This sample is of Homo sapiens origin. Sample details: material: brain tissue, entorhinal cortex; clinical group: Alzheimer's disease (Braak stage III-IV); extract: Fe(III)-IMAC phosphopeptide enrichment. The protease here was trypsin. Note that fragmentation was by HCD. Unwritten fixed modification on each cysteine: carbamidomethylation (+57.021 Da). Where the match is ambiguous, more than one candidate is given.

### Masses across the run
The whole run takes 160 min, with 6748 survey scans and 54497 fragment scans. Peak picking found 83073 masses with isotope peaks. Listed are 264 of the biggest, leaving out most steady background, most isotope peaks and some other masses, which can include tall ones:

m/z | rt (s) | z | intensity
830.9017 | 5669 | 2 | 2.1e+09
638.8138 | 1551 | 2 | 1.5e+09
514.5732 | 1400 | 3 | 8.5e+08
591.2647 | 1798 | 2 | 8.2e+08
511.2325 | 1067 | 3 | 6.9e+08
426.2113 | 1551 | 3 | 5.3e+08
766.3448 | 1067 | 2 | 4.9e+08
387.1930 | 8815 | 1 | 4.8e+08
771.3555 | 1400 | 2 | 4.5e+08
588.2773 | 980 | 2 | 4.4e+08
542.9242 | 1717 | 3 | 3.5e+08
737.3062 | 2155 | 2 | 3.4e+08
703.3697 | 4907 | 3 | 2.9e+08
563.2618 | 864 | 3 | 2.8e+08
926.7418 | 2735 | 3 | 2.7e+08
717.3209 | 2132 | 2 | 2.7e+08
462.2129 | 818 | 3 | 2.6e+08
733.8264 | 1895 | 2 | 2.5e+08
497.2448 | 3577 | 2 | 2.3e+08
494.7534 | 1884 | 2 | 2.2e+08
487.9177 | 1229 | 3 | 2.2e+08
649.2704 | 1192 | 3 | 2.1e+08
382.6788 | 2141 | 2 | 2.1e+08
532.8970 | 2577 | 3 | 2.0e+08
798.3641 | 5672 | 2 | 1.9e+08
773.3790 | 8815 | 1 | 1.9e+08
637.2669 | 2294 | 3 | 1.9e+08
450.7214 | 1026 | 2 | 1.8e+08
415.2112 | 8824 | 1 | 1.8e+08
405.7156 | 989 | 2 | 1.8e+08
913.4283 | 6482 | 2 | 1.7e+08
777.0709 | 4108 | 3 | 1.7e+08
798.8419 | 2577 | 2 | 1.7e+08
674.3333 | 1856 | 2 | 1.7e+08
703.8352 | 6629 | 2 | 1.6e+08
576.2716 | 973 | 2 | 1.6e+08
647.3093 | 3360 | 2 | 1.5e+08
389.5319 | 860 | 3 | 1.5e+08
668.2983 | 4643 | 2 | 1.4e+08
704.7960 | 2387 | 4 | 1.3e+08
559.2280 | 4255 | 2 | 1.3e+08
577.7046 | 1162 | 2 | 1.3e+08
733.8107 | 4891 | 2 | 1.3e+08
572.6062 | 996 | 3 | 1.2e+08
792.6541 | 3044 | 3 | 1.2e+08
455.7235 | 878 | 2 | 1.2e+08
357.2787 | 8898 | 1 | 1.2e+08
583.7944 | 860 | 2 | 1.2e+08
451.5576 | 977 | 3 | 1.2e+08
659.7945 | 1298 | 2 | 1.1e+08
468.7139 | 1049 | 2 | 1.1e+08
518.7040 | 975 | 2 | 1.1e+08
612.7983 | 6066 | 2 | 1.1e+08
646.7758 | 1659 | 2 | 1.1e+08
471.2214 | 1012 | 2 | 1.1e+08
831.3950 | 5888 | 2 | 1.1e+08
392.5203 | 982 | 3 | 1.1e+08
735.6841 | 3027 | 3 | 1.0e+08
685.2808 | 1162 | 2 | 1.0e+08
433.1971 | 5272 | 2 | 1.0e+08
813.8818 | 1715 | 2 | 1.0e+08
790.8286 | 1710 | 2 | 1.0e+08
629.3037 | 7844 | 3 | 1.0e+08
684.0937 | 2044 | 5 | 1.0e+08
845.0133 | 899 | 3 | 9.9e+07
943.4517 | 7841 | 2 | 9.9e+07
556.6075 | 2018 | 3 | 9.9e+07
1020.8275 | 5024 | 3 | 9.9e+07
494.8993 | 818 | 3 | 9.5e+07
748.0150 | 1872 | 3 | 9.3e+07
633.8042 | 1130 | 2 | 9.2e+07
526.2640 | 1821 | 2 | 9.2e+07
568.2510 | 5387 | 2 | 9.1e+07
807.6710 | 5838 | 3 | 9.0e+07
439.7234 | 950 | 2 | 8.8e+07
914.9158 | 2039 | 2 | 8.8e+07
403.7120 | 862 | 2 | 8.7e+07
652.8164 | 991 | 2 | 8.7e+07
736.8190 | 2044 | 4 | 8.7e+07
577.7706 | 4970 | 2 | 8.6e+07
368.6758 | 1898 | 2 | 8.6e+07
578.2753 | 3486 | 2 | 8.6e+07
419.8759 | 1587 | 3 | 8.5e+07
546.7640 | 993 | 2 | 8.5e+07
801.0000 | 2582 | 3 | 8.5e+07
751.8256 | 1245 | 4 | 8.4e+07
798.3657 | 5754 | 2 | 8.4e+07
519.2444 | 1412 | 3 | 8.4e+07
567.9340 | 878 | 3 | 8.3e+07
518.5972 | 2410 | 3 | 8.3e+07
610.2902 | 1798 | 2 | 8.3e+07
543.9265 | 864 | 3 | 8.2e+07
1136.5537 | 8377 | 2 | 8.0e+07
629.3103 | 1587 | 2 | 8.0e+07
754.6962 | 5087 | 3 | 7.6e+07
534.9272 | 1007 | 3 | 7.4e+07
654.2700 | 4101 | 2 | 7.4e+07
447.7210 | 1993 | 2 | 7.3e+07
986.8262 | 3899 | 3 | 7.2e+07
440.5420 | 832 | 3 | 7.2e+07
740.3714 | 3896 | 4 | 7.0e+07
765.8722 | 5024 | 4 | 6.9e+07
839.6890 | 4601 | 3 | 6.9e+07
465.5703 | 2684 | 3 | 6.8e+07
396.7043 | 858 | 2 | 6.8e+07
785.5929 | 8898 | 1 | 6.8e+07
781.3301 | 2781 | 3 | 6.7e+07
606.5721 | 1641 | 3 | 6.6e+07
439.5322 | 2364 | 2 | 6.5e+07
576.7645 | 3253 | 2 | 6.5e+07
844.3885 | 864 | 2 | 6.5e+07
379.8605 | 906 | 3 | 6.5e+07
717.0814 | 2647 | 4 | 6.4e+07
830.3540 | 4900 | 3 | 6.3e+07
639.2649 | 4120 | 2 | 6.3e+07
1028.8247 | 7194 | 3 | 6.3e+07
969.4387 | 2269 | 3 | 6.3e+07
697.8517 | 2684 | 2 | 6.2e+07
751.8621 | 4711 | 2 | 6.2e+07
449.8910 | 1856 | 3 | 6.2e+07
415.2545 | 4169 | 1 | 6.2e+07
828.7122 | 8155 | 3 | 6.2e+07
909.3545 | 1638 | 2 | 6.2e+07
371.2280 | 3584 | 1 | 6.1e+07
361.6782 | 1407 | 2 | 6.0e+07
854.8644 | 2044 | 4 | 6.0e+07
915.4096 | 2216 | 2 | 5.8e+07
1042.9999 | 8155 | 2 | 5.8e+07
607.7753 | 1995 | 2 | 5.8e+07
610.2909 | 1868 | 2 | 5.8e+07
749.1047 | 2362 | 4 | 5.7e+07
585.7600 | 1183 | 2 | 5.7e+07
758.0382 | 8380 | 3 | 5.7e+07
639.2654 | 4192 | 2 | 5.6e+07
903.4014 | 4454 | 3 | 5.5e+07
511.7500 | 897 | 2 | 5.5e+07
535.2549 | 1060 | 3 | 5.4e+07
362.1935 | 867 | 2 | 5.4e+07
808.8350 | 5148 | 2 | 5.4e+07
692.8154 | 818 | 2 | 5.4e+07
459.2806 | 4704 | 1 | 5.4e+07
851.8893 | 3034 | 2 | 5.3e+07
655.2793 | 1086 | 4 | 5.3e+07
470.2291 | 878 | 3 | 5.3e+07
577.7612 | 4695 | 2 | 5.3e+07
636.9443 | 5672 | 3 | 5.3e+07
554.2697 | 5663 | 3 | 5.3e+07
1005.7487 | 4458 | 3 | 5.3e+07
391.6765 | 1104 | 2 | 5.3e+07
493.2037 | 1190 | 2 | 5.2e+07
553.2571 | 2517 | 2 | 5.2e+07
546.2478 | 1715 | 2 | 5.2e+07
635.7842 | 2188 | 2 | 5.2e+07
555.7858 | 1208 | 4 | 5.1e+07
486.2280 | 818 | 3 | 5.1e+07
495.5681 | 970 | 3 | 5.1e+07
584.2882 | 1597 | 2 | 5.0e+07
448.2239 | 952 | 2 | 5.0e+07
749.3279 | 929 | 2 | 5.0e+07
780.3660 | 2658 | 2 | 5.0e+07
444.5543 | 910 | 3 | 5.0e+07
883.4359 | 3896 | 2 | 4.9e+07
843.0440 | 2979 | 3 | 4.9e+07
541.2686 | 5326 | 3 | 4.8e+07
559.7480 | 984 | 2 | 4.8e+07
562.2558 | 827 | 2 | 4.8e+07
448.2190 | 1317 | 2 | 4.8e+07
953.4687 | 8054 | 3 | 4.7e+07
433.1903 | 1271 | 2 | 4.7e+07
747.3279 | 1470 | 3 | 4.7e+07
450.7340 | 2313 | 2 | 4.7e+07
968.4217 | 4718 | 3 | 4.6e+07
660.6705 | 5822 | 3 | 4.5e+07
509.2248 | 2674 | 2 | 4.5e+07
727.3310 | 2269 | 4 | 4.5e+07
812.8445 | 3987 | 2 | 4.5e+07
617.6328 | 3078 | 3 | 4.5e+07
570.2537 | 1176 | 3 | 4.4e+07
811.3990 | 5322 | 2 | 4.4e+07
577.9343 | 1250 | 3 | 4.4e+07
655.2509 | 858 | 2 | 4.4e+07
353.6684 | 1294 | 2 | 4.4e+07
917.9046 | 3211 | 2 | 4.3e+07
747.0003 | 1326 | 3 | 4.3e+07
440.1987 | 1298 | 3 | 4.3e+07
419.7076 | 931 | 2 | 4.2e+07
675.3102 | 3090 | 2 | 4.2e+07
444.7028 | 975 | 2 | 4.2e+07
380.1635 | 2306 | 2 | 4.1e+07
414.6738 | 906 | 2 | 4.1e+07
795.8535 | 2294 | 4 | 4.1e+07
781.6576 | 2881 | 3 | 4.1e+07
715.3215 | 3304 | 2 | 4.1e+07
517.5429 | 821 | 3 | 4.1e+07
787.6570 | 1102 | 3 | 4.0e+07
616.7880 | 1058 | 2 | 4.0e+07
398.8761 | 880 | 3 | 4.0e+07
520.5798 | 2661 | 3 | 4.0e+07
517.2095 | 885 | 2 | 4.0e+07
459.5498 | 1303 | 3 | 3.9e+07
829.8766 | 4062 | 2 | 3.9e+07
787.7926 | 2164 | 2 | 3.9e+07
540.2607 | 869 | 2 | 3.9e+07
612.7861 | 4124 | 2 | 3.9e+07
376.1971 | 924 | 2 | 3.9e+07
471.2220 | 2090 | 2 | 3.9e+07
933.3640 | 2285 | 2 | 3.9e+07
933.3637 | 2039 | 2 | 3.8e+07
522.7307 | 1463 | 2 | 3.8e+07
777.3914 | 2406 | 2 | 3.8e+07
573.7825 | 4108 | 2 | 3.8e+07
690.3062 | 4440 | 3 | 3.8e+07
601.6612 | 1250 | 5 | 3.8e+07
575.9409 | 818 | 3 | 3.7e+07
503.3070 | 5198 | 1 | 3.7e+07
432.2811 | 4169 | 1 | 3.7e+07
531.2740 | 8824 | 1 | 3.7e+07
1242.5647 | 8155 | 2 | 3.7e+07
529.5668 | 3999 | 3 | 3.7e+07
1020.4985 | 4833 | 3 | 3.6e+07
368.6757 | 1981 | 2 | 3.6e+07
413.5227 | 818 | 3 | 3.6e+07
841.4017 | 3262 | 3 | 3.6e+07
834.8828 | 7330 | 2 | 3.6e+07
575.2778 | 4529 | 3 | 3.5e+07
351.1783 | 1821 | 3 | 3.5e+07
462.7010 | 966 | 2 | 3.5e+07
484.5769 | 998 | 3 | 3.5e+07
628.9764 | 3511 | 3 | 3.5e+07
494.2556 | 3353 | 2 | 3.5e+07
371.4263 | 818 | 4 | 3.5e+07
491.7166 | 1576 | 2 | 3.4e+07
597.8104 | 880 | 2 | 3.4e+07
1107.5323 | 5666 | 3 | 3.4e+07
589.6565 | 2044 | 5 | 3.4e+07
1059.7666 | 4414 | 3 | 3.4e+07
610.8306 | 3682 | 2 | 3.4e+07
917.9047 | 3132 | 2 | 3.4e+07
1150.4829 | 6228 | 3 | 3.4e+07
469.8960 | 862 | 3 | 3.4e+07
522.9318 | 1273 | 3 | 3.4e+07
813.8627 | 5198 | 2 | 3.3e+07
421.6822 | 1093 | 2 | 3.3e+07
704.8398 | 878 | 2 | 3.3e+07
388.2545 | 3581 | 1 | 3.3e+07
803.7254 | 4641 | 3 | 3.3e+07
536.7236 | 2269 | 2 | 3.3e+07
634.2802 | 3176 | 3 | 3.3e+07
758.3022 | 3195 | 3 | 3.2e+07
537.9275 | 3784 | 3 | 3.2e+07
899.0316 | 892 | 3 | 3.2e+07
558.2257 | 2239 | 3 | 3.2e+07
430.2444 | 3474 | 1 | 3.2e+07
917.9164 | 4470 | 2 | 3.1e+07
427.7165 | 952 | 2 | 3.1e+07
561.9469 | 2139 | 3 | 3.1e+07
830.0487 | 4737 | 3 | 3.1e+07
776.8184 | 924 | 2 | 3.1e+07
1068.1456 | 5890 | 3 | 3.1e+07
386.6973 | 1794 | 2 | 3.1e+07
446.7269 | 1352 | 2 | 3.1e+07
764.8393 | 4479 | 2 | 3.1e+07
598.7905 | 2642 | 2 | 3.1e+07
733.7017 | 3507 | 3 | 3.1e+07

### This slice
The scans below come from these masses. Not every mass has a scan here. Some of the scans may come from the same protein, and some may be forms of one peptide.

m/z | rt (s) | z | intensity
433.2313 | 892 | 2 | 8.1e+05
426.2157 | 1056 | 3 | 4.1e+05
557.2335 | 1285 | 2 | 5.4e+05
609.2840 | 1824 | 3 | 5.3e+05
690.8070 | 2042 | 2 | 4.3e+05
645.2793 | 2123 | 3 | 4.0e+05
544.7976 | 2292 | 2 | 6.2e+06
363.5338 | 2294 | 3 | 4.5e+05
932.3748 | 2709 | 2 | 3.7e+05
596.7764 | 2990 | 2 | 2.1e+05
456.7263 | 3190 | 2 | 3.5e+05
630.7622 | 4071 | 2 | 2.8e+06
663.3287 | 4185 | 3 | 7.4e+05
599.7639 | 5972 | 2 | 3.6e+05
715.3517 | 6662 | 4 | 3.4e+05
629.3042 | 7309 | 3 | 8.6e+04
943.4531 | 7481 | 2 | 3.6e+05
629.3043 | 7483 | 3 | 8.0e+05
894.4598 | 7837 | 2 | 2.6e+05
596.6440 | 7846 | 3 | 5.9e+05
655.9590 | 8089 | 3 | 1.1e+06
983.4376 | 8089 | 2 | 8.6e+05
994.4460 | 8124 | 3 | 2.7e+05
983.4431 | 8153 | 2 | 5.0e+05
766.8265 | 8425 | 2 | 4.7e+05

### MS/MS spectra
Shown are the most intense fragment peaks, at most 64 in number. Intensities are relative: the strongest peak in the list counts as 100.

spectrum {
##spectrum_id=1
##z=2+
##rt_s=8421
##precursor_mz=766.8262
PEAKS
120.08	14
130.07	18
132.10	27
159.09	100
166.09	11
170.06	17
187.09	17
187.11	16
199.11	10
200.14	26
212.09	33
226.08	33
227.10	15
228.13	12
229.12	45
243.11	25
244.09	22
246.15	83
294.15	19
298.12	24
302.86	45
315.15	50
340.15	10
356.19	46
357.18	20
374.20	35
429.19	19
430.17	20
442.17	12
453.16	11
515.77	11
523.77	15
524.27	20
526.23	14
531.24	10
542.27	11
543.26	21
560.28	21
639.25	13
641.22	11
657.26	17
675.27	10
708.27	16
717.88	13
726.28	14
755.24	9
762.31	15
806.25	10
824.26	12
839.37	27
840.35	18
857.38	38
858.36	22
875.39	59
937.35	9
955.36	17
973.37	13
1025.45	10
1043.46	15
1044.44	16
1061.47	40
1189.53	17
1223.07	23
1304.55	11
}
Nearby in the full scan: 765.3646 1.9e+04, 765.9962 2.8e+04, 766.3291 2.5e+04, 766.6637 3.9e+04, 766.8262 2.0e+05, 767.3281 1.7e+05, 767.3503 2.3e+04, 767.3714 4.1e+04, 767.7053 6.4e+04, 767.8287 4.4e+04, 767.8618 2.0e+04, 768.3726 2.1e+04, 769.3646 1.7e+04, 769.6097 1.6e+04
First choice: ENFS[Phospho]GGTSLWQNI (prob. 75%) / ENFSGGT[Phospho]SLWQNI (prob. 15%)
Ions assigned (best match): 132.10 = y1; 246.15 = y2; 374.20 = y3; 560.28 = y4; 244.09 = b2; 973.37 = b9; 228.13 = y2-H2O; 229.12 = y2-NH3; 356.19 = y3-H2O; 357.18 = y3-NH3; 542.27 = y4-H2O; 543.26 = y4-NH3; 226.08 = b2-H2O; 675.27 = b7-H3PO4; 755.24 = b7-H2O; 762.31 = b8-H3PO4; 875.39 = b9-H3PO4; 955.36 = b9-H2O; 1061.47 = b10-H3PO4; 1189.53 = b11-H3PO4; 243.11 = internal QN; 315.15 = internal WQ; 429.19 = internal WQN; 120.08 = imm. F; 159.09 = imm. W

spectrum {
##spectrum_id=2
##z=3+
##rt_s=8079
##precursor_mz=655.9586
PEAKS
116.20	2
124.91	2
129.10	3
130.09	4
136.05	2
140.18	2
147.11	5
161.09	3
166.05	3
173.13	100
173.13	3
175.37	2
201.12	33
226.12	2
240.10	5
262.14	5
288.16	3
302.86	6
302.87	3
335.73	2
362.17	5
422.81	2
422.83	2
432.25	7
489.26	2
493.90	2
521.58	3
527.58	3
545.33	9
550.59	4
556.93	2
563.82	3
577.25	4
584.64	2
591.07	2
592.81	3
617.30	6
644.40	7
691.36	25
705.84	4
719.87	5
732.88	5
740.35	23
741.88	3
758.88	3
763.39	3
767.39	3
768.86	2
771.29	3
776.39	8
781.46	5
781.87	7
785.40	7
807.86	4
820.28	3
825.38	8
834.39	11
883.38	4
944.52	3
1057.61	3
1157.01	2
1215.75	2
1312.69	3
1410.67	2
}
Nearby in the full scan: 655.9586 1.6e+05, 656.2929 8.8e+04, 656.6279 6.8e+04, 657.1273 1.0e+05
First choice: SLSTS[Phospho]GES[Phospho]LYHVLGLDK (prob. 95%)
Ions assigned: 147.11 = y1; 262.14 = y2; 432.25 = y4; 545.33 = y5; 644.40 = y6; 781.46 = y7; 944.52 = y8; 1057.61 = y9; 1410.67 = y12; 705.84 = y12²⁺; 883.38 = y15²⁺; 201.12 = b2; 288.16 = b3; 129.10 = y1-H2O; 130.09 = y1-NH3; 563.82 = y10-H3PO4²⁺; 1312.69 = y12-H3PO4; 740.35 = y13-H3PO4²⁺; 834.39 = y15-H3PO4²⁺; 173.13 = a2

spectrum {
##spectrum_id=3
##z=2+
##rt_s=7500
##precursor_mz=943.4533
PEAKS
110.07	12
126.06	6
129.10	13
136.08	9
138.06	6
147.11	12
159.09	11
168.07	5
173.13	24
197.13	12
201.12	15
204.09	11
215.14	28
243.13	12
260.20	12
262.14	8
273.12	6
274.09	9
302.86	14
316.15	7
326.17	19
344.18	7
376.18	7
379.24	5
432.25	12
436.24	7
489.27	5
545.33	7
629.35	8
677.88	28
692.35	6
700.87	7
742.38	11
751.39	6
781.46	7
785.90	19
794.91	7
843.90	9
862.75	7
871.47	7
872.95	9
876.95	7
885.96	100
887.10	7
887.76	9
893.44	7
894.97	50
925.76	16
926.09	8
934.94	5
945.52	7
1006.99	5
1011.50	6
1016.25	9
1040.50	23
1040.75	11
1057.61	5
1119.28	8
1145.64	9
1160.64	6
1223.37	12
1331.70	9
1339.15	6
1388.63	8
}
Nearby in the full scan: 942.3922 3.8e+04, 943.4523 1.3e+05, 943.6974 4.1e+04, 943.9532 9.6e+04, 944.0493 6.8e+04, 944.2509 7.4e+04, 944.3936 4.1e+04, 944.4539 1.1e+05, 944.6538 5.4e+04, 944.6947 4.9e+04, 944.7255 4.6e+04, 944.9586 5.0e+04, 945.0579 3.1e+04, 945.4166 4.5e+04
First choice: SLSTSGES[Phospho]LYHVLGLDK (prob. 40%) / SLS[Phospho]TSGESLYHVLGLDK (prob. 15%) / SLSTS[Phospho]GESLYHVLGLDK (prob. 15%) / SLST[Phospho]SGESLYHVLGLDK (prob. 10%) / another sequence or form (prob. 20%)
Ions assigned (best match): 147.11 = y1; 262.14 = y2; 432.25 = y4; 545.33 = y5; 781.46 = y7; 1057.61 = y9; 201.12 = b2; 129.10 = y1-H2O; 173.13 = a2; 934.94 = precursor-NH3²⁺; 110.07 = imm. H; 136.08 = imm. Y

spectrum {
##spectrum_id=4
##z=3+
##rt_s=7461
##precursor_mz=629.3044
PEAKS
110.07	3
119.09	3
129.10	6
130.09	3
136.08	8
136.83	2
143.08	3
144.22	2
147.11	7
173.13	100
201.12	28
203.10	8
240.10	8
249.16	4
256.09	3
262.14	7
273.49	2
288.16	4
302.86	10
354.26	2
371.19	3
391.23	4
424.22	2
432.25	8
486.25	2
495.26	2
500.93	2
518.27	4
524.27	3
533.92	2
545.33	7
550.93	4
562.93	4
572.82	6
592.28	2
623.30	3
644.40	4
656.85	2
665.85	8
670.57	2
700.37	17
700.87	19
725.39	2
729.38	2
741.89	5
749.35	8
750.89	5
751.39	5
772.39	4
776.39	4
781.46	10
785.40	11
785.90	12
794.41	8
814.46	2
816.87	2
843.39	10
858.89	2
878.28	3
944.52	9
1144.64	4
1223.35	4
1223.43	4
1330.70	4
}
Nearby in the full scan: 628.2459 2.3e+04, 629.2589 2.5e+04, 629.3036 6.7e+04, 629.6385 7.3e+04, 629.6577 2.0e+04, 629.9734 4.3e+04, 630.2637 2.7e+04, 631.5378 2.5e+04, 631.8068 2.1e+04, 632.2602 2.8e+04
Relative to scan 2, this peptide measures about 79.96 Da lighter. The peaks in common include that scan's b3, y1, y2, y4, y5, y6, y7 and y8. Shifted by that mass, divided by the ion's charge: that scan's y12 to 1330.70, y12²⁺ to 665.85, y15²⁺ to 843.39.
First choice: SLSTS[Phospho]GESLYHVLGLDK (prob. 98%)
Ions assigned: 147.11 = y1; 262.14 = y2; 432.25 = y4; 545.33 = y5; 644.40 = y6; 781.46 = y7; 391.23 = y7²⁺; 944.52 = y8; 1144.64 = y10; 572.82 = y10²⁺; 1330.70 = y12; 665.85 = y12²⁺; 749.35 = y13²⁺; 843.39 = y15²⁺; 201.12 = b2; 288.16 = b3; 129.10 = y1-H2O; 130.09 = y1-NH3; 656.85 = y12-H2O²⁺; 700.37 = y13-H3PO4²⁺; 750.89 = y14-H3PO4²⁺; 794.41 = y15-H3PO4²⁺; 371.19 = b4-H2O; 173.13 = a2; 623.30 = precursor-H2O³⁺; 110.07 = imm. H; 136.08 = imm. Y; 700.87 = y13-H3PO4²⁺ isotope; 751.39 = y14-H3PO4²⁺ isotope

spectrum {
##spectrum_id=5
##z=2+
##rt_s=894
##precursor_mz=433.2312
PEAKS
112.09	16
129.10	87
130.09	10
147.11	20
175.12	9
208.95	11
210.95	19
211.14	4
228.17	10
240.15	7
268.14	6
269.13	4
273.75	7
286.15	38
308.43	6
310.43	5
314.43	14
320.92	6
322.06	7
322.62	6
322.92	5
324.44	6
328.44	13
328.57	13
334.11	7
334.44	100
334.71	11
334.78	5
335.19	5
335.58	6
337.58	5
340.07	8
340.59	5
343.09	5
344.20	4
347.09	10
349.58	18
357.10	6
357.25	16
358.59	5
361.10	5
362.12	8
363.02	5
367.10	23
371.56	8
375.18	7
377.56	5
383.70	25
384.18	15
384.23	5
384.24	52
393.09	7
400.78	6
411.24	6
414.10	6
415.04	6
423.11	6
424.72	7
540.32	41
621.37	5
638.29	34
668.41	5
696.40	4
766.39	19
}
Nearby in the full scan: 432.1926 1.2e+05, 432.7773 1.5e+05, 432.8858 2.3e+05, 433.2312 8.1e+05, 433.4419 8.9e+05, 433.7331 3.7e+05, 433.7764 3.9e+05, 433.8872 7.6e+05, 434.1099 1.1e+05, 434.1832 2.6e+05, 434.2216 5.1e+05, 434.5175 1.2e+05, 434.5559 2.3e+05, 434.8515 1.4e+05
First choice: VKNS[Phospho]PLK (prob. 99%)
Ions assigned: 147.11 = y1; 357.25 = y3; 638.29 = y5; 766.39 = y6; 383.70 = y6²⁺; 228.17 = b2; 129.10 = y1-H2O; 130.09 = y1-NH3; 540.32 = y5-H3PO4; 668.41 = y6-H3PO4; 334.71 = y6-H3PO4²⁺; 375.18 = y6-NH3²⁺; 211.14 = b2-NH3; 411.24 = b4-H3PO4; 621.37 = b6-H3PO4; 384.24 = precursor-H3PO4²⁺; 424.72 = precursor-NH3²⁺

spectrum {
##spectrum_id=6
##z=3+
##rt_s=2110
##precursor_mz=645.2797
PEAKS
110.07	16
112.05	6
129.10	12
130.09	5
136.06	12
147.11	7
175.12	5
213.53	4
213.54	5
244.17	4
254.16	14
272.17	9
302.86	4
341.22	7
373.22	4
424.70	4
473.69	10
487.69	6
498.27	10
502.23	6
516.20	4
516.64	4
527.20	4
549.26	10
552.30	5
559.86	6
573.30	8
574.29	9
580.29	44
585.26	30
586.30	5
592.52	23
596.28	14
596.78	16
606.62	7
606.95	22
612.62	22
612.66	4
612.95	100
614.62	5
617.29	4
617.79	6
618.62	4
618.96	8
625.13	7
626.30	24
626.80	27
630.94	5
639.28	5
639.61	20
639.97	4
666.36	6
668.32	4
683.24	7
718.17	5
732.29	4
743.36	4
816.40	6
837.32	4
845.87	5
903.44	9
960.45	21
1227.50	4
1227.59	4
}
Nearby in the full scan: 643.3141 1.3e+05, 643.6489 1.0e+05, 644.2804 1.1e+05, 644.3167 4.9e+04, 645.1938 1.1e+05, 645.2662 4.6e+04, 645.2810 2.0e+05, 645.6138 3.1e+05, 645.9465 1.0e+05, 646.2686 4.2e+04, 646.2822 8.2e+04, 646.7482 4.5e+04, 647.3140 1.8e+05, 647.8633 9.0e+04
First choice: TERDT[Phospho]PGHGSGWAETPR (prob. 98%)
Ions assigned: 175.12 = y1; 272.17 = y2; 373.22 = y3; 573.30 = y5; 816.40 = y7; 903.44 = y8; 960.45 = y9; 549.26 = y10²⁺; 626.30 = y12²⁺; 502.23 = b4; 683.24 = b5; 837.32 = b7; 487.69 = b8²⁺; 516.20 = b9²⁺; 254.16 = y2-H2O; 617.29 = y12-H2O²⁺; 585.26 = b5-H3PO4; 612.62 = precursor-H3PO4³⁺; 639.28 = precursor-H2O³⁺; 639.61 = precursor-NH3³⁺; 110.07 = imm. H; 626.80 = y12²⁺ isotope

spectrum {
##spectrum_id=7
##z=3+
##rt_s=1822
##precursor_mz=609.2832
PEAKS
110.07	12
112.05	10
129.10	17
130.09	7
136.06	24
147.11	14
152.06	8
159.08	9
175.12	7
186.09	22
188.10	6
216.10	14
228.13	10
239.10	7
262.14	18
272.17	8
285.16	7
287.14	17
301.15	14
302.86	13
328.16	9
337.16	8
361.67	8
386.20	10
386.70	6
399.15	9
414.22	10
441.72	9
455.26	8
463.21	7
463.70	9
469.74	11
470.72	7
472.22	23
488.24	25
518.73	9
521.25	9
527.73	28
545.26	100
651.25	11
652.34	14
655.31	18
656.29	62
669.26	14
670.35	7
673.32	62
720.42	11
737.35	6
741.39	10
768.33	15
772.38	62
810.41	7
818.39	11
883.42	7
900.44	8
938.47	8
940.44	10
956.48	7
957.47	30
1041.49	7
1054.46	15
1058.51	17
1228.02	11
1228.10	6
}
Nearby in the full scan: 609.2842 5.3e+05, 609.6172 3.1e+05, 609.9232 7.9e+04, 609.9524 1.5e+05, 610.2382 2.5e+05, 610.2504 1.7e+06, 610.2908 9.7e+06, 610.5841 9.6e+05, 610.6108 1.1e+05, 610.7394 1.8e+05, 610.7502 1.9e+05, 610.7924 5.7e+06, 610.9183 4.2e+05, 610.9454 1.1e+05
First choice: NTS[Phospho]KGTVTGQVQGPEDK (prob. 95%)
Ions assigned: 147.11 = y1; 262.14 = y2; 488.24 = y4; 545.26 = y5; 673.32 = y6; 337.16 = y6²⁺; 772.38 = y7; 386.70 = y7²⁺; 900.44 = y8; 957.47 = y9; 1058.51 = y10; 216.10 = b2; 669.26 = b6; 768.33 = b7; 463.70 = b9²⁺; 1054.46 = b10; 527.73 = b10²⁺; 129.10 = y1-H2O; 130.09 = y1-NH3; 655.31 = y6-H2O; 656.29 = y6-NH3; 328.16 = y6-H2O²⁺; 883.42 = y8-NH3; 441.72 = y8-H2O²⁺; 940.44 = y9-NH3; 470.72 = y9-NH3²⁺; 1041.49 = y10-NH3; 521.25 = y10-NH3²⁺; 651.25 = b6-H2O; 670.35 = b7-H3PO4; 386.20 = b8-H3PO4²⁺; 956.48 = b10-H3PO4; 518.73 = b10-H2O²⁺; 188.10 = a2; 159.08 = internal GT; 186.09 = internal GQ; 228.13 = internal QV; 285.16 = internal GQV; 287.14 = internal TGQ; 399.15 = internal GPED

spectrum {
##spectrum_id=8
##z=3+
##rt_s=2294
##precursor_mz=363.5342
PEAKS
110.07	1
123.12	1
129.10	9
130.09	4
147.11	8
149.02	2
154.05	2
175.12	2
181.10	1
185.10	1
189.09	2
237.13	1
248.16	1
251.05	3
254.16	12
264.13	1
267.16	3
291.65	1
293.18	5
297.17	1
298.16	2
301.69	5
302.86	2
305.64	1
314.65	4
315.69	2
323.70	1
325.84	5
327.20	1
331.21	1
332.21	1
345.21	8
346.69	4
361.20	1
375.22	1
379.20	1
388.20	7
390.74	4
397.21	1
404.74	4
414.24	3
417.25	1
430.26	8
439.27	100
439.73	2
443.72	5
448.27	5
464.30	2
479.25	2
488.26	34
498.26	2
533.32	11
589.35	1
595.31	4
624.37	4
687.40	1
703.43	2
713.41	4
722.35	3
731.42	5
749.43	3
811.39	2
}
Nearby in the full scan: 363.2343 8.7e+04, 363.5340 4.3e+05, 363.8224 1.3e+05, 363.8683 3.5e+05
First choice: IPRPLS[Phospho]PTK (prob. 90%) / LPRPLS[Phospho]PTK (prob. 5%)
Ions assigned (best match): 147.11 = y1; 248.16 = y2; 345.21 = y3; 722.35 = y6; 439.73 = y7²⁺; 488.26 = y8²⁺; 325.84 = y8³⁺; 464.30 = b4; 129.10 = y1-H2O; 130.09 = y1-NH3; 327.20 = y3-H2O; 414.24 = y4-H3PO4; 624.37 = y6-H3PO4; 390.74 = y7-H3PO4²⁺; 439.27 = y8-H3PO4²⁺; 479.25 = y8-H2O²⁺; 175.12 = b3-H2O²⁺; 323.70 = b6-H3PO4²⁺; 254.16 = internal PR

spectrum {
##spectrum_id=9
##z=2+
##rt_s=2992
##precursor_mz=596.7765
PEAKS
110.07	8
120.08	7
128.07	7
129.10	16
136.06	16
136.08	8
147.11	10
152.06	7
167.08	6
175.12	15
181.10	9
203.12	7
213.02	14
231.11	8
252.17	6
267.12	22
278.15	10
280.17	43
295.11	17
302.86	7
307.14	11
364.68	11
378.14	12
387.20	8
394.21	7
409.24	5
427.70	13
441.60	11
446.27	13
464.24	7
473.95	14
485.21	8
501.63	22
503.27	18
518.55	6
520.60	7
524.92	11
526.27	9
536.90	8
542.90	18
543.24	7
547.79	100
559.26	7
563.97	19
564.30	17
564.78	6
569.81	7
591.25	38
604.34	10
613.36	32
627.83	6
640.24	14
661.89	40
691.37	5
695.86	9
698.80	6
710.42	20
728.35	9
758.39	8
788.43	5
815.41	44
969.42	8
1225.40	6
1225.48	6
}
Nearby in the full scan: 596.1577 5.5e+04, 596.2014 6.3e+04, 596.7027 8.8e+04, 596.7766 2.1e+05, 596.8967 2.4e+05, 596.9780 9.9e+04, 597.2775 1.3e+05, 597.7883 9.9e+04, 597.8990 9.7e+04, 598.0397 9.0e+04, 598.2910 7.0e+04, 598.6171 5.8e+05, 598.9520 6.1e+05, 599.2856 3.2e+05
First choice: S[Phospho]PLGGPTPVCK (prob. 99%)
Ions assigned: 147.11 = y1; 307.14 = y2; 503.27 = y4; 758.39 = y7; 815.41 = y8; 378.14 = b3; 129.10 = y1-H2O; 167.08 = b2-H3PO4; 280.17 = b3-H3PO4; 394.21 = b5-H3PO4; 788.43 = b9-H3PO4; 547.79 = precursor-H3PO4²⁺

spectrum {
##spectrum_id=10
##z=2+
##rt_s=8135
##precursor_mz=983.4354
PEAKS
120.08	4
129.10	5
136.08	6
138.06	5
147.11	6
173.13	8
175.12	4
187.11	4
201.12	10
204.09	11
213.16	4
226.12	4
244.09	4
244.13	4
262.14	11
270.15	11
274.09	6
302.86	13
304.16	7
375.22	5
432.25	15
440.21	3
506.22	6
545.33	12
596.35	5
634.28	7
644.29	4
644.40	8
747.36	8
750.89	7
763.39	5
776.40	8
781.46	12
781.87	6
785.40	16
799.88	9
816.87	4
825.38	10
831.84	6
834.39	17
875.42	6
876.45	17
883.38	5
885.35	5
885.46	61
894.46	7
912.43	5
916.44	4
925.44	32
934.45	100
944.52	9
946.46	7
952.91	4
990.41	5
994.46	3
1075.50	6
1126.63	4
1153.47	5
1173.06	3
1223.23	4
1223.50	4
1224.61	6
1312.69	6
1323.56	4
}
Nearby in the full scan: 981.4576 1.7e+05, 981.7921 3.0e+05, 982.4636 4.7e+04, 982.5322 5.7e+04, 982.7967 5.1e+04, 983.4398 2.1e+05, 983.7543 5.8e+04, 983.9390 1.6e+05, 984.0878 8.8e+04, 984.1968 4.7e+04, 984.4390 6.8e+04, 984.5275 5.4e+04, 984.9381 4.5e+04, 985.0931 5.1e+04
Same neutral mass as scan 2, at another charge. A modification may sit on another residue here, which would move the fragments between the two sites. Shared peaks include that scan's y1, y2, y4, y5, y6, y7, y8 and y15²⁺.
First choice: SLS[Phospho]TSGES[Phospho]LYHVLGLDK (prob. 98%)
Ions assigned: 147.11 = y1; 262.14 = y2; 375.22 = y3; 432.25 = y4; 545.33 = y5; 644.40 = y6; 781.46 = y7; 944.52 = y8; 1224.61 = y10; 799.88 = y14²⁺; 883.38 = y15²⁺; 201.12 = b2; 129.10 = y1-H2O; 244.13 = y2-H2O; 1126.63 = y10-H3PO4; 1312.69 = y12-H3PO4; 750.89 = y14-H3PO4²⁺; 834.39 = y15-H3PO4²⁺; 270.15 = b3-H3PO4; 644.29 = b7-H3PO4; 1323.56 = b12-H3PO4; 173.13 = a2; 934.45 = precursor-H3PO4²⁺; 213.16 = internal VL; 136.08 = imm. Y

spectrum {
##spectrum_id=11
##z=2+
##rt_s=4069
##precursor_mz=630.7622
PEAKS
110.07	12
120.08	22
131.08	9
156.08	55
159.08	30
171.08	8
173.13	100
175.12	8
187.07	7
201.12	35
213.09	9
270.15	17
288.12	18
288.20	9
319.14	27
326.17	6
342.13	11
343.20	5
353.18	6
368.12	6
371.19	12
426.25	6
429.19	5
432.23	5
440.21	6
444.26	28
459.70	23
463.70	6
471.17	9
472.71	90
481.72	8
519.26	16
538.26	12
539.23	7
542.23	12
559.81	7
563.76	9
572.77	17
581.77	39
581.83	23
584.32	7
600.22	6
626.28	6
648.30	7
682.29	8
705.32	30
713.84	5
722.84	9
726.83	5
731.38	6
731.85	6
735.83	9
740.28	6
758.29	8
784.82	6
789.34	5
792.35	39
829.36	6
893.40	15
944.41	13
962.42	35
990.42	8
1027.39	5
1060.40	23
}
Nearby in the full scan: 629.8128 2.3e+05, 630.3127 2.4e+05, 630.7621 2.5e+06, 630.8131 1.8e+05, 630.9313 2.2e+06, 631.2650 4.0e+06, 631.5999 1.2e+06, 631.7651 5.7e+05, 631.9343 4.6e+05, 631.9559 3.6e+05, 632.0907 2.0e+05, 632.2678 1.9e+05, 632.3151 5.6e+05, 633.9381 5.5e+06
Compared with scan 4, this peptide measures about 625.38 Da lighter. Recurring here: that scan's b2. Shifted by that mass: that scan's y7 to 156.08 (y1 here), y8 to 319.14 (y2 here), y10 to 519.26 (y4 here), y12 to 705.32 (y6 here).
First choice: SLS[Phospho]TSGESLYH (prob. 99%)
Ions assigned: 156.08 = y1; 319.14 = y2; 432.23 = y3; 519.26 = y4; 648.30 = y5; 705.32 = y6; 792.35 = y7; 893.40 = y8; 1060.40 = y9; 201.12 = b2; 368.12 = b3; 962.42 = y9-H3PO4; 481.72 = y9-H3PO4²⁺; 538.26 = y10-H3PO4²⁺; 270.15 = b3-H3PO4; 371.19 = b4-H3PO4; 173.13 = a2; 581.77 = precursor-H3PO4²⁺; 159.08 = internal GE-CO; 187.07 = internal GE; 110.07 = imm. H

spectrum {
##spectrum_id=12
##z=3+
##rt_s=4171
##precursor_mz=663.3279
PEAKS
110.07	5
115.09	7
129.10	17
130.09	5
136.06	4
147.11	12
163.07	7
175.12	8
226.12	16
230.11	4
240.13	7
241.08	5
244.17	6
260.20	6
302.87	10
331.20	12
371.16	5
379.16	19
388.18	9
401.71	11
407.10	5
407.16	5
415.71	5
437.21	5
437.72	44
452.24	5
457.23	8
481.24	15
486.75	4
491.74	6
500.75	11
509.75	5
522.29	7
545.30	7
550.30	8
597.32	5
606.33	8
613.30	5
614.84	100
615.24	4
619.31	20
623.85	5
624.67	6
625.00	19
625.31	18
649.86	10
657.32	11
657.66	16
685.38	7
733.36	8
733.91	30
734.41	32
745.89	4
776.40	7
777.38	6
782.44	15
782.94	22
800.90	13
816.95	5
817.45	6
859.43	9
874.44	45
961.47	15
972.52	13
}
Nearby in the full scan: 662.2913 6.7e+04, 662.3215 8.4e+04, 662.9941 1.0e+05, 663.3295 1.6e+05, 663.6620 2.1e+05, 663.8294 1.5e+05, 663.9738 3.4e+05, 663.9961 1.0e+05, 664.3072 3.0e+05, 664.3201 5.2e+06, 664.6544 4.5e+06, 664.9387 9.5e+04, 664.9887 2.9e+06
First choice: QES[Phospho]PPAAAVRPFTPQPSK (prob. 90%)
Ions assigned: 147.11 = y1; 331.20 = y3; 649.86 = y12²⁺; 685.38 = y13²⁺; 733.91 = y14²⁺; 782.44 = y15²⁺; 129.10 = y1-H2O; 130.09 = y1-NH3; 816.95 = y16-H3PO4²⁺; 241.08 = b2-NH3; 407.10 = b3-H2O; 230.11 = a2; 657.32 = precursor-H2O³⁺; 657.66 = precursor-NH3³⁺; 734.41 = y14²⁺ isotope; 782.94 = y15²⁺ isotope; 817.45 = y16-H3PO4²⁺ isotope

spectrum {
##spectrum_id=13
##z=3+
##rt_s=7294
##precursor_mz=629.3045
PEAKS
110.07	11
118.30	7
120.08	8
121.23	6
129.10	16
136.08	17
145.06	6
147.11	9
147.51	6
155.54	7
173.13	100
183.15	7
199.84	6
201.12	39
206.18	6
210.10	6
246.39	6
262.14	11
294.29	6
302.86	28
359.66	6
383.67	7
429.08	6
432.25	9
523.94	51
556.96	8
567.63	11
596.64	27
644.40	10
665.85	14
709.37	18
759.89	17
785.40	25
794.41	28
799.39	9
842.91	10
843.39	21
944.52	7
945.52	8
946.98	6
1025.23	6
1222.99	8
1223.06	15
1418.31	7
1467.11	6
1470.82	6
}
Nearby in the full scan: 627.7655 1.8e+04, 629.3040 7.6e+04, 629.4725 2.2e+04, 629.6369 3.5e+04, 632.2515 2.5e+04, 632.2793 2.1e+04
The same precursor as scan 4, but 3 min earlier. A modification may sit on another residue here, which would move the fragments between the two sites. The peaks in common include that scan's b2, y1, y2, y4, y6, y8, y12²⁺ and y15²⁺.
First choice: SLS[Phospho]TSGESLYHVLGLDK (prob. 95%)
Ions assigned: 147.11 = y1; 262.14 = y2; 432.25 = y4; 644.40 = y6; 944.52 = y8; 665.85 = y12²⁺; 709.37 = y13²⁺; 759.89 = y14²⁺; 843.39 = y15²⁺; 201.12 = b2; 129.10 = y1-H2O; 794.41 = y15-H3PO4²⁺; 173.13 = a2; 596.64 = precursor-H3PO4³⁺; 145.06 = internal SG; 110.07 = imm. H; 136.08 = imm. Y; 945.52 = y8 isotope

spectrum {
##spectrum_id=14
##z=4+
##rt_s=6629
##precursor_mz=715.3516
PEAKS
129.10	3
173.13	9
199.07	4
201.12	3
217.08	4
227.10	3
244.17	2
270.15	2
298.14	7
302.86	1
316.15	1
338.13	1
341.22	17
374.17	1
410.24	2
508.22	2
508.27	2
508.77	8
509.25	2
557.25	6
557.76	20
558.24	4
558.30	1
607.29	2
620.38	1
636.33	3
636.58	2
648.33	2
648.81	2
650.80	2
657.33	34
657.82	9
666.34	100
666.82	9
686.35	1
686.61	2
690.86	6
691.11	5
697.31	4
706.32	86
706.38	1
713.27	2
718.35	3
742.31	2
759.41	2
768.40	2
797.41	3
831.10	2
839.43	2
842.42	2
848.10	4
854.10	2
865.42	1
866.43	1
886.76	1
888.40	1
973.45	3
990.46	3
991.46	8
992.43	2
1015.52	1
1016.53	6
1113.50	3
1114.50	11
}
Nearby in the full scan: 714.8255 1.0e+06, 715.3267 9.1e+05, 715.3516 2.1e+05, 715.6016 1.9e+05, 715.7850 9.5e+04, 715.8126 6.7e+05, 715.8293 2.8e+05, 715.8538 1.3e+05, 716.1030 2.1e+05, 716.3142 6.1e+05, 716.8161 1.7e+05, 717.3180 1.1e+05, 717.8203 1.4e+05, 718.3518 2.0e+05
First choice: SLS[Phospho]TSGESLYHVLGLDKNATSDDIKK (prob. 25%) / SLSTSGESLY[Phospho]HVLGLDKNATSDDIKK (prob. 20%) / SLSTSGES[Phospho]LYHVLGLDKNATSDDIKK (prob. 15%) / SLSTS[Phospho]GESLYHVLGLDKNATSDDIKK (prob. 10%) / another sequence or form (prob. 30%)
Ions assigned (best match): 759.41 = y14²⁺; 706.38 = y19³⁺; 768.40 = y21³⁺; 797.41 = y22³⁺; 831.10 = y23³⁺; 886.76 = y24³⁺; 201.12 = b2; 129.10 = y1-H2O; 270.15 = b3-H3PO4; 173.13 = a2; 690.86 = precursor-H3PO4⁴⁺; 691.11 = precursor-H3PO4⁴⁺ isotope

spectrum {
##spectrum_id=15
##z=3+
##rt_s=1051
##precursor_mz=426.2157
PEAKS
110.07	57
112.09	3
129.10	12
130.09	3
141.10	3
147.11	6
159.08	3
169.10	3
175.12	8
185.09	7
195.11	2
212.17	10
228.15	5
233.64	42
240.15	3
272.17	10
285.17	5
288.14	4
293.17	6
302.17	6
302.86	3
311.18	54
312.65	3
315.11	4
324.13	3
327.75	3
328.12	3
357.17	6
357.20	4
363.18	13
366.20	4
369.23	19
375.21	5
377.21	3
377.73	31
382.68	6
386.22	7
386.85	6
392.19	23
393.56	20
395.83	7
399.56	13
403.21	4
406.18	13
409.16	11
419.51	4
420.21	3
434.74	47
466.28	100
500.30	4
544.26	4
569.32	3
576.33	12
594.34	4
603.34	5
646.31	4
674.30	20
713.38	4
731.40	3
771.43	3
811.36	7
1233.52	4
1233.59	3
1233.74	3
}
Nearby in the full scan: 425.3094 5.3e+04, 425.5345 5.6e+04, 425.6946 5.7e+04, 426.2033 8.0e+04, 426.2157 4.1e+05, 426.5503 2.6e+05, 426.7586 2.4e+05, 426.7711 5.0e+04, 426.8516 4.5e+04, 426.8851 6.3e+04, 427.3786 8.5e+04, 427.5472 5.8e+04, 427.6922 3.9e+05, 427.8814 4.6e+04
First choice: RAT[Phospho]PPAHPPPR (prob. 99%)
Ions assigned: 175.12 = y1; 272.17 = y2; 369.23 = y3; 466.28 = y4; 233.64 = y4²⁺; 603.34 = y5; 302.17 = y5²⁺; 771.43 = y7; 386.22 = y7²⁺; 434.74 = y8²⁺; 228.15 = b2; 409.16 = b3; 674.30 = b6; 811.36 = b7; 406.18 = b7²⁺; 311.18 = b3-H3PO4; 576.33 = b6-H3PO4; 713.38 = b7-H3PO4; 357.20 = b7-H3PO4²⁺; 646.31 = a6; 393.56 = precursor-H3PO4³⁺; 420.21 = precursor-H2O³⁺; 141.10 = internal PA-CO; 169.10 = internal PA; 195.11 = internal PP; 403.21 = internal PPAH; 110.07 = imm. H; 112.09 = imm. R-NH3

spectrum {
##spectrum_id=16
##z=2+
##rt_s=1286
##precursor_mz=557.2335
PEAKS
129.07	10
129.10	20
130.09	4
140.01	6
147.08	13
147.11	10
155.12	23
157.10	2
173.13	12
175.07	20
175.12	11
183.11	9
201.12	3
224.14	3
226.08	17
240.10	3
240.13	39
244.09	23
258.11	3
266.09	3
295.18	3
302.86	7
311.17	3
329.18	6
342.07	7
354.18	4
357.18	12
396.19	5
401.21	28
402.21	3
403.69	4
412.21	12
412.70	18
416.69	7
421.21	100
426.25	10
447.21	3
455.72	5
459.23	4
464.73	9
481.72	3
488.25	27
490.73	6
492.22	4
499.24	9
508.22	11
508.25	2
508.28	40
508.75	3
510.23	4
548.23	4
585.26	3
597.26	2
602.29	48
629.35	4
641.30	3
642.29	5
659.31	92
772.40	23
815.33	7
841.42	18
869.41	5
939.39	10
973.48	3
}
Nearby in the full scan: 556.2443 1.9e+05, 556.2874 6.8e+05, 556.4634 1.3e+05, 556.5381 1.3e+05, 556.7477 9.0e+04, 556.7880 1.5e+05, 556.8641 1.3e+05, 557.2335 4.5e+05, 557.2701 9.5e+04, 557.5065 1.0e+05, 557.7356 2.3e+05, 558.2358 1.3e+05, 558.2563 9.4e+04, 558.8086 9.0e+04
First choice: SSS[Phospho]LGNSPER (prob. 99%)
Ions assigned: 175.12 = y1; 401.21 = y3; 488.25 = y4; 602.29 = y5; 659.31 = y6; 772.40 = y7; 939.39 = y8; 175.07 = b2; 342.07 = b3; 585.26 = y5-NH3; 641.30 = y6-H2O; 642.29 = y6-NH3; 841.42 = y8-H3PO4; 421.21 = y8-H3PO4²⁺; 464.73 = y9-H3PO4²⁺; 244.09 = b3-H3PO4; 357.18 = b4-H3PO4; 147.08 = a2; 508.25 = precursor-H3PO4²⁺; 548.23 = precursor-H2O²⁺

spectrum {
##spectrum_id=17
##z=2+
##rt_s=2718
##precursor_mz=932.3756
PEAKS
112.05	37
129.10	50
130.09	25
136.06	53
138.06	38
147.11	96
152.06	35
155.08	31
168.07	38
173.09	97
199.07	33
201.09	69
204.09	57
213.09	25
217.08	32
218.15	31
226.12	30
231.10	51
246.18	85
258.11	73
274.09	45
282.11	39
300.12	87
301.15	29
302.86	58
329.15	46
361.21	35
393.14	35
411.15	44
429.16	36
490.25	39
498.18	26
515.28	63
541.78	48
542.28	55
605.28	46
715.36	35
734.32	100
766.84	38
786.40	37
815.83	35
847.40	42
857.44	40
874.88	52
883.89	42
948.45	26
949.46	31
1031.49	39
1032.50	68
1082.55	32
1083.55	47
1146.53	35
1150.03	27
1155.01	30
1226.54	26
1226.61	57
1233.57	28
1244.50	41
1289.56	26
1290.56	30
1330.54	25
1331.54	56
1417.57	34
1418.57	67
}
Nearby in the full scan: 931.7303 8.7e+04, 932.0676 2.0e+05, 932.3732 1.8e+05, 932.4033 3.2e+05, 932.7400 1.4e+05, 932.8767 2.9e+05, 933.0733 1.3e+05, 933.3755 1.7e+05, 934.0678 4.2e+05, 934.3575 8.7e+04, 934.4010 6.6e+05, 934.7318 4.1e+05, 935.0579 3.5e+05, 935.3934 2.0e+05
First choice: ESTESSNT[Phospho]TIEDEDVK (prob. 65%) / ESTESS[Phospho]NTTIEDEDVK (prob. 30%)
Ions assigned (best match): 147.11 = y1; 246.18 = y2; 361.21 = y3; 490.25 = y4; 605.28 = y5; 734.32 = y6; 847.40 = y7; 948.45 = y8; 1330.54 = y11; 1417.57 = y12; 217.08 = b2; 129.10 = y1-H2O; 130.09 = y1-NH3; 1031.49 = y9-H3PO4; 199.07 = b2-H2O; 300.12 = b3-H2O; 429.16 = b4-H2O

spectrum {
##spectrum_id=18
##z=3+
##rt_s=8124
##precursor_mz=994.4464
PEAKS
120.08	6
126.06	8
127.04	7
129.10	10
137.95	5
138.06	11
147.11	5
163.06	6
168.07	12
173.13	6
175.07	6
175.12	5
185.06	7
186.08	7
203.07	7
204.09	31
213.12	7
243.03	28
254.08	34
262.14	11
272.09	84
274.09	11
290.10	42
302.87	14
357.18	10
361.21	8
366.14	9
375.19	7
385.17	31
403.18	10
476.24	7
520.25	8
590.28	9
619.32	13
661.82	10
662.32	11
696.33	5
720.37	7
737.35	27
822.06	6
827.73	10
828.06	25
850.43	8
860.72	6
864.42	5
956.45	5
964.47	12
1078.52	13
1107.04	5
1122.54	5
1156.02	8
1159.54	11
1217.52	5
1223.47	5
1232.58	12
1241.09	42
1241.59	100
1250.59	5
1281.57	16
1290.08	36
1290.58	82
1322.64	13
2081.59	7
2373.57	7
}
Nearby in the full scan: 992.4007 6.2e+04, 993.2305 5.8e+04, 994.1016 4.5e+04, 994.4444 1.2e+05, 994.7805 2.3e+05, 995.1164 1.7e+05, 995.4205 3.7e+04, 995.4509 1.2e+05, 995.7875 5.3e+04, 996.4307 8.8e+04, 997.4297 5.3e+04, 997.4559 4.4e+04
First choice: DSSLPGDLHVTSGPES[Phospho]PFNNIFNDVDK (prob. 90%) / DSSLPGDLHVTS[Phospho]GPESPFNNIFNDVDK (prob. 10%)
Ions assigned (best match): 147.11 = y1; 262.14 = y2; 361.21 = y3; 476.24 = y4; 590.28 = y5; 737.35 = y6; 850.43 = y7; 964.47 = y8; 1078.52 = y9; 1322.64 = y11; 661.82 = y11²⁺; 1290.08 = y23²⁺; 203.07 = b2; 290.10 = b3; 403.18 = b4; 1122.54 = b11; 129.10 = y1-H2O; 696.33 = y12-H3PO4²⁺; 1241.09 = y23-H3PO4²⁺; 1281.57 = y23-NH3²⁺; 185.06 = b2-H2O; 272.09 = b3-H2O; 385.17 = b4-H2O; 175.07 = a2; 375.19 = a4; 520.25 = internal PGDLH; 619.32 = internal PGDLHV; 120.08 = imm. F; 662.32 = y11²⁺ isotope; 1241.59 = y23-H3PO4²⁺ isotope; 1290.58 = y23²⁺ isotope

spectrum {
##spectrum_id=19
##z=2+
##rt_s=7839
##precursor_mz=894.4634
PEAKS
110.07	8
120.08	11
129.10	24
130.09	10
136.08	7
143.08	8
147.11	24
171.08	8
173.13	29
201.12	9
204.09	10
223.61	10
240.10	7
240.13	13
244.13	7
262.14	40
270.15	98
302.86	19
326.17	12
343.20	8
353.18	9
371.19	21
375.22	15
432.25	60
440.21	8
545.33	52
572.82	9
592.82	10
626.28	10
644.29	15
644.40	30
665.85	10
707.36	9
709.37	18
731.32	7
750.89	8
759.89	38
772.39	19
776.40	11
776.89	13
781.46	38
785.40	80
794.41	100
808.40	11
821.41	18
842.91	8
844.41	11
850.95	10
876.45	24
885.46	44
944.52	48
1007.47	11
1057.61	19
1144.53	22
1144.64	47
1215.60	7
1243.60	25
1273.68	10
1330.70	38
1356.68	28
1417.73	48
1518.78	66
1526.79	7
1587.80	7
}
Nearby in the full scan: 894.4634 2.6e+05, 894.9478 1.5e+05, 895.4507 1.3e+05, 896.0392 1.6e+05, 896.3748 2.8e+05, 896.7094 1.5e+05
Compared with scan 4, this peptide measures about 97.98 Da lighter. The peaks in common include scan 4's y5, y6, y7, y8, y10, y10²⁺, y12 and y12²⁺. Shifted by that mass, divided by the ion's charge: that scan's y15²⁺ to 794.41.
First choice: SLS[Dehydrated]TSGESLYHVLGLDK (prob. 80%) / SLST[Dehydrated]SGESLYHVLGLDK (prob. 5%)
Ions assigned (best match): 147.11 = y1; 262.14 = y2; 375.22 = y3; 432.25 = y4; 545.33 = y5; 644.40 = y6; 781.46 = y7; 944.52 = y8; 1057.61 = y9; 1144.64 = y10; 572.82 = y10²⁺; 1273.68 = y11; 1330.70 = y12; 665.85 = y12²⁺; 1417.73 = y13; 709.37 = y13²⁺; 1518.78 = y14; 759.89 = y14²⁺; 1587.80 = y15; 794.41 = y15²⁺; 850.95 = y16²⁺; 201.12 = b2; 270.15 = b3; 371.19 = b4; 644.29 = b7; 731.32 = b8; 844.41 = b9; 1007.47 = b10; 1144.53 = b11; 1243.60 = b12; 1356.68 = b13; 707.36 = b14²⁺; 1526.79 = b15; 821.41 = b16²⁺; 129.10 = y1-H2O; 130.09 = y1-NH3; 244.13 = y2-H2O; 750.89 = y14-H2O²⁺; 785.40 = y15-H2O²⁺; 353.18 = b4-H2O; 440.21 = b5-H2O; 626.28 = b7-H2O; 173.13 = a2; 343.20 = a4; 1215.60 = a12; 885.46 = precursor-H2O²⁺; 143.08 = internal S[Dehydrated]T-CO; 171.08 = internal S[Dehydrated]T; 110.07 = imm. H; 136.08 = imm. Y

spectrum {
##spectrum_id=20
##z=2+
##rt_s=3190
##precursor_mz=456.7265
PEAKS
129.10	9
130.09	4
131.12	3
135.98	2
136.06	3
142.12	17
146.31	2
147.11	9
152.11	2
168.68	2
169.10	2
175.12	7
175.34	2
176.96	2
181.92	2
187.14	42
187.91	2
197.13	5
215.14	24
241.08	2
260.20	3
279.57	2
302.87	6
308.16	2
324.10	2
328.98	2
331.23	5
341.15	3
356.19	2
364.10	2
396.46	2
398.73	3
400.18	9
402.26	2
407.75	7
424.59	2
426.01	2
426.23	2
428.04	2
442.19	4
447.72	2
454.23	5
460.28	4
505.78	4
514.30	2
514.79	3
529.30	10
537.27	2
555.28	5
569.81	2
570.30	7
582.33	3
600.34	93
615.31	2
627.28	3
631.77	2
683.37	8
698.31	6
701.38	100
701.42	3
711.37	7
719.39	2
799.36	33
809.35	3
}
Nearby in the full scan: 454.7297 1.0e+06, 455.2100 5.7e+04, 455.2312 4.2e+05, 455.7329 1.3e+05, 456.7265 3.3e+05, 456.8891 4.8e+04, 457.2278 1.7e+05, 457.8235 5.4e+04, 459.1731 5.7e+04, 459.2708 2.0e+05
First choice: ITAS[Phospho]EALK (prob. 99%)
Ions assigned: 147.11 = y1; 260.20 = y2; 331.23 = y3; 460.28 = y4; 627.28 = y5; 698.31 = y6; 799.36 = y7; 400.18 = y7²⁺; 215.14 = b2; 129.10 = y1-H2O; 130.09 = y1-NH3; 529.30 = y5-H3PO4; 600.34 = y6-H3PO4; 341.15 = y6-NH3²⁺; 701.38 = y7-H3PO4; 197.13 = b2-H2O; 555.28 = b6-H3PO4; 187.14 = a2; 447.72 = precursor-H2O²⁺

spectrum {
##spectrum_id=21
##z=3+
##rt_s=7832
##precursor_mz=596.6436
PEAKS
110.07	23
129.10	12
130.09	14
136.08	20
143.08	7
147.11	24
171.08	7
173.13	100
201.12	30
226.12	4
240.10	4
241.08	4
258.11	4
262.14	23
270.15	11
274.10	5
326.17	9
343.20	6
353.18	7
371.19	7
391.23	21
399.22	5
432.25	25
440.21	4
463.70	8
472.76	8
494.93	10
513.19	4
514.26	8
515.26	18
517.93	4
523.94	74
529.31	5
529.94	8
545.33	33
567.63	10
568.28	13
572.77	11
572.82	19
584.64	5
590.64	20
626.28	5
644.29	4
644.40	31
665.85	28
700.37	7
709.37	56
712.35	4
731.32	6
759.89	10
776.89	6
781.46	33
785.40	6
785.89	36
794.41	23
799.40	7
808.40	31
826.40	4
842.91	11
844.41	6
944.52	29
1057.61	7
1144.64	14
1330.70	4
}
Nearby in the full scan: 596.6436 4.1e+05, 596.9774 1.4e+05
Relative to scan 4, the neutral mass is about 97.98 Da lighter. Shared peaks include scan 4's y6, y7, y7²⁺, y8, y10, y10²⁺, y12 and y12²⁺. Moved by the same mass, divided by the ion's charge: that scan's y15²⁺ to 794.41.
First choice: SLS[Dehydrated]TSGESLYHVLGLDK (prob. 85%) / another sequence or form (prob. 15%)
Ions assigned: 147.11 = y1; 262.14 = y2; 432.25 = y4; 545.33 = y5; 644.40 = y6; 781.46 = y7; 391.23 = y7²⁺; 944.52 = y8; 472.76 = y8²⁺; 1057.61 = y9; 529.31 = y9²⁺; 1144.64 = y10; 572.82 = y10²⁺; 1330.70 = y12; 665.85 = y12²⁺; 709.37 = y13²⁺; 759.89 = y14²⁺; 794.41 = y15²⁺; 529.94 = y15³⁺; 567.63 = y16³⁺; 201.12 = b2; 270.15 = b3; 371.19 = b4; 644.29 = b7; 731.32 = b8; 844.41 = b9; 572.77 = b11²⁺; 129.10 = y1-H2O; 130.09 = y1-NH3; 700.37 = y13-H2O²⁺; 785.40 = y15-H2O²⁺; 785.89 = y15-NH3²⁺; 353.18 = b4-H2O; 440.21 = b5-H2O; 626.28 = b7-H2O; 826.40 = b9-H2O; 173.13 = a2; 343.20 = a4; 590.64 = precursor-H2O³⁺; 143.08 = internal S[Dehydrated]T-CO; 171.08 = internal S[Dehydrated]T; 240.10 = internal S[Dehydrated]TS-H2O; 258.11 = internal S[Dehydrated]TS; 274.10 = internal SGE; 399.22 = internal LGLD; 110.07 = imm. H; 136.08 = imm. Y

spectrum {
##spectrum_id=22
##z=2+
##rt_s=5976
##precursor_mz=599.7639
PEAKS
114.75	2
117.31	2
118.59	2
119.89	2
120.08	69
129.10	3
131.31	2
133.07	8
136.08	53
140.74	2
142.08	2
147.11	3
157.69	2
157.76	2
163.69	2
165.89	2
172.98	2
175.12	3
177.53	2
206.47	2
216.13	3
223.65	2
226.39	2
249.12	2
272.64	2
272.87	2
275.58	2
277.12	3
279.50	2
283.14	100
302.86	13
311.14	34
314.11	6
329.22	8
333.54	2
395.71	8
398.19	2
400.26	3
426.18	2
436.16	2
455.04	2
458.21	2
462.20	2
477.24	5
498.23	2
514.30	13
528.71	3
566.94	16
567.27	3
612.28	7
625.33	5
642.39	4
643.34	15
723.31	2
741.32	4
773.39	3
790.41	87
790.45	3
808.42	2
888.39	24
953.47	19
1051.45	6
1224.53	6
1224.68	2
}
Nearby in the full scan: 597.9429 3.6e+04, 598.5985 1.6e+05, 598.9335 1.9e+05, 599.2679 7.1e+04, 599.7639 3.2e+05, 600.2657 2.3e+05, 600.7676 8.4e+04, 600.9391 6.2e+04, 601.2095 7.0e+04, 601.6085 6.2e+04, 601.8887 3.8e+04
First choice: FYFENALS[Phospho]K (prob. 99%)
Ions assigned: 147.11 = y1; 314.11 = y2; 498.23 = y4; 612.28 = y5; 741.32 = y6; 888.39 = y7; 1051.45 = y8; 311.14 = b2; 458.21 = b3; 129.10 = y1-H2O; 216.13 = y2-H3PO4; 329.22 = y3-H3PO4; 400.26 = y4-H3PO4; 514.30 = y5-H3PO4; 643.34 = y6-H3PO4; 723.31 = y6-H2O; 790.41 = y7-H3PO4; 395.71 = y7-H3PO4²⁺; 953.47 = y8-H3PO4; 477.24 = y8-H3PO4²⁺; 283.14 = a2; 249.12 = internal FE-CO; 277.12 = internal FE; 462.20 = internal FENA; 120.08 = imm. F; 136.08 = imm. Y

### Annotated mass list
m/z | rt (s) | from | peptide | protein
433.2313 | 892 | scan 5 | VKNS[Phospho]PLK | STXBP5
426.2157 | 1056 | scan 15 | RAT[Phospho]PPAHPPPR | ATAT1
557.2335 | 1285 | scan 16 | SSS[Phospho]LGNSPER | ATAT1
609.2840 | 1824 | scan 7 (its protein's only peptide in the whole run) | NTS[Phospho]KGTVTGQVQGPEDK | ACYP2 (rests on one peptide)
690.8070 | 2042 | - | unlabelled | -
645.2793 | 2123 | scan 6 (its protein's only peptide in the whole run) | TERDT[Phospho]PGHGSGWAETPR | SF3B1 (rests on one peptide)
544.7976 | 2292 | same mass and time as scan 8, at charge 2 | IPRPLS[Phospho]PTK | TP53BP2 (or a close relative)
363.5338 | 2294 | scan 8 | IPRPLS[Phospho]PTK | TP53BP2 (or a close relative)
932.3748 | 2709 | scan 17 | ESTESSNT[Phospho]TIEDEDVK (site uncertain) | CAMK2D
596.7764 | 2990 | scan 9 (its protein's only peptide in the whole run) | S[Phospho]PLGGPTPVCK | PDE4A (rests on one peptide)
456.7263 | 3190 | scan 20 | ITAS[Phospho]EALK | CAMK2D
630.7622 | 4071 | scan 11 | SLS[Phospho]TSGESLYH | DNAJC5
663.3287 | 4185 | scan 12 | QES[Phospho]PPAAAVRPFTPQPSK | TP53BP2
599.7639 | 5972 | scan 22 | FYFENALS[Phospho]K | CAMK2D
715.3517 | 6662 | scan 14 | SLS[Phospho]TSGESLYHVLGLDKNATSDDIKK (only a guess) | DNAJC5, if the peptide is right
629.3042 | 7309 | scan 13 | SLS[Phospho]TSGESLYHVLGLDK | DNAJC5
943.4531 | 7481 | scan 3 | SLSTSGES[Phospho]LYHVLGLDK (site uncertain) | DNAJC5
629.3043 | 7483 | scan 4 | SLSTS[Phospho]GESLYHVLGLDK | DNAJC5
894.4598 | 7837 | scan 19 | SLS[Dehydrated]TSGESLYHVLGLDK (site uncertain) | DNAJC5
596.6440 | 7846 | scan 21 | SLS[Dehydrated]TSGESLYHVLGLDK | DNAJC5
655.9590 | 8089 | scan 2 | SLSTS[Phospho]GES[Phospho]LYHVLGLDK | DNAJC5
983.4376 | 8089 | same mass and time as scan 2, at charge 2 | SLSTS[Phospho]GES[Phospho]LYHVLGLDK | DNAJC5
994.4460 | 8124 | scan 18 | DSSLPGDLHVTSGPES[Phospho]PFNNIFNDVDK (site uncertain) | LMTK2
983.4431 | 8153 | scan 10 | SLS[Phospho]TSGES[Phospho]LYHVLGLDK | DNAJC5
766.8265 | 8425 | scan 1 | ENFS[Phospho]GGTSLWQNI (site uncertain) | CAMK2D

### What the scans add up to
- Scans 1, 17, 20 and 22: 4 peptides of Calcium/calmodulin-dependent protein kinase type II subunit delta (CAMK2D, Q13557). These scans cover residues 261-268, 329-344, 397-405 and 487-499 of its 499 residues.
- Scans 2, 3, 4, 10, 11, 13, 19 and 21: 2 peptides of DnaJ homolog subfamily C member 5 (DNAJC5, Q9H3Z4). These scans cover residues 8-24 of its 198 residues. Scan 14 may belong here too.
- Scans 8 and 12: 2 peptides of Apoptosis-stimulating of p53 protein 2 (TP53BP2, Q13625). These scans cover residues 574-591 and 693-701 of its 1128 residues. 1 of the peptides could also come from a close relative.
- Scans 15 and 16: 2 peptides of Alpha-tubulin N-acetyltransferase 1 (ATAT1, Q5SQI0). These scans cover residues 259-279 of its 421 residues.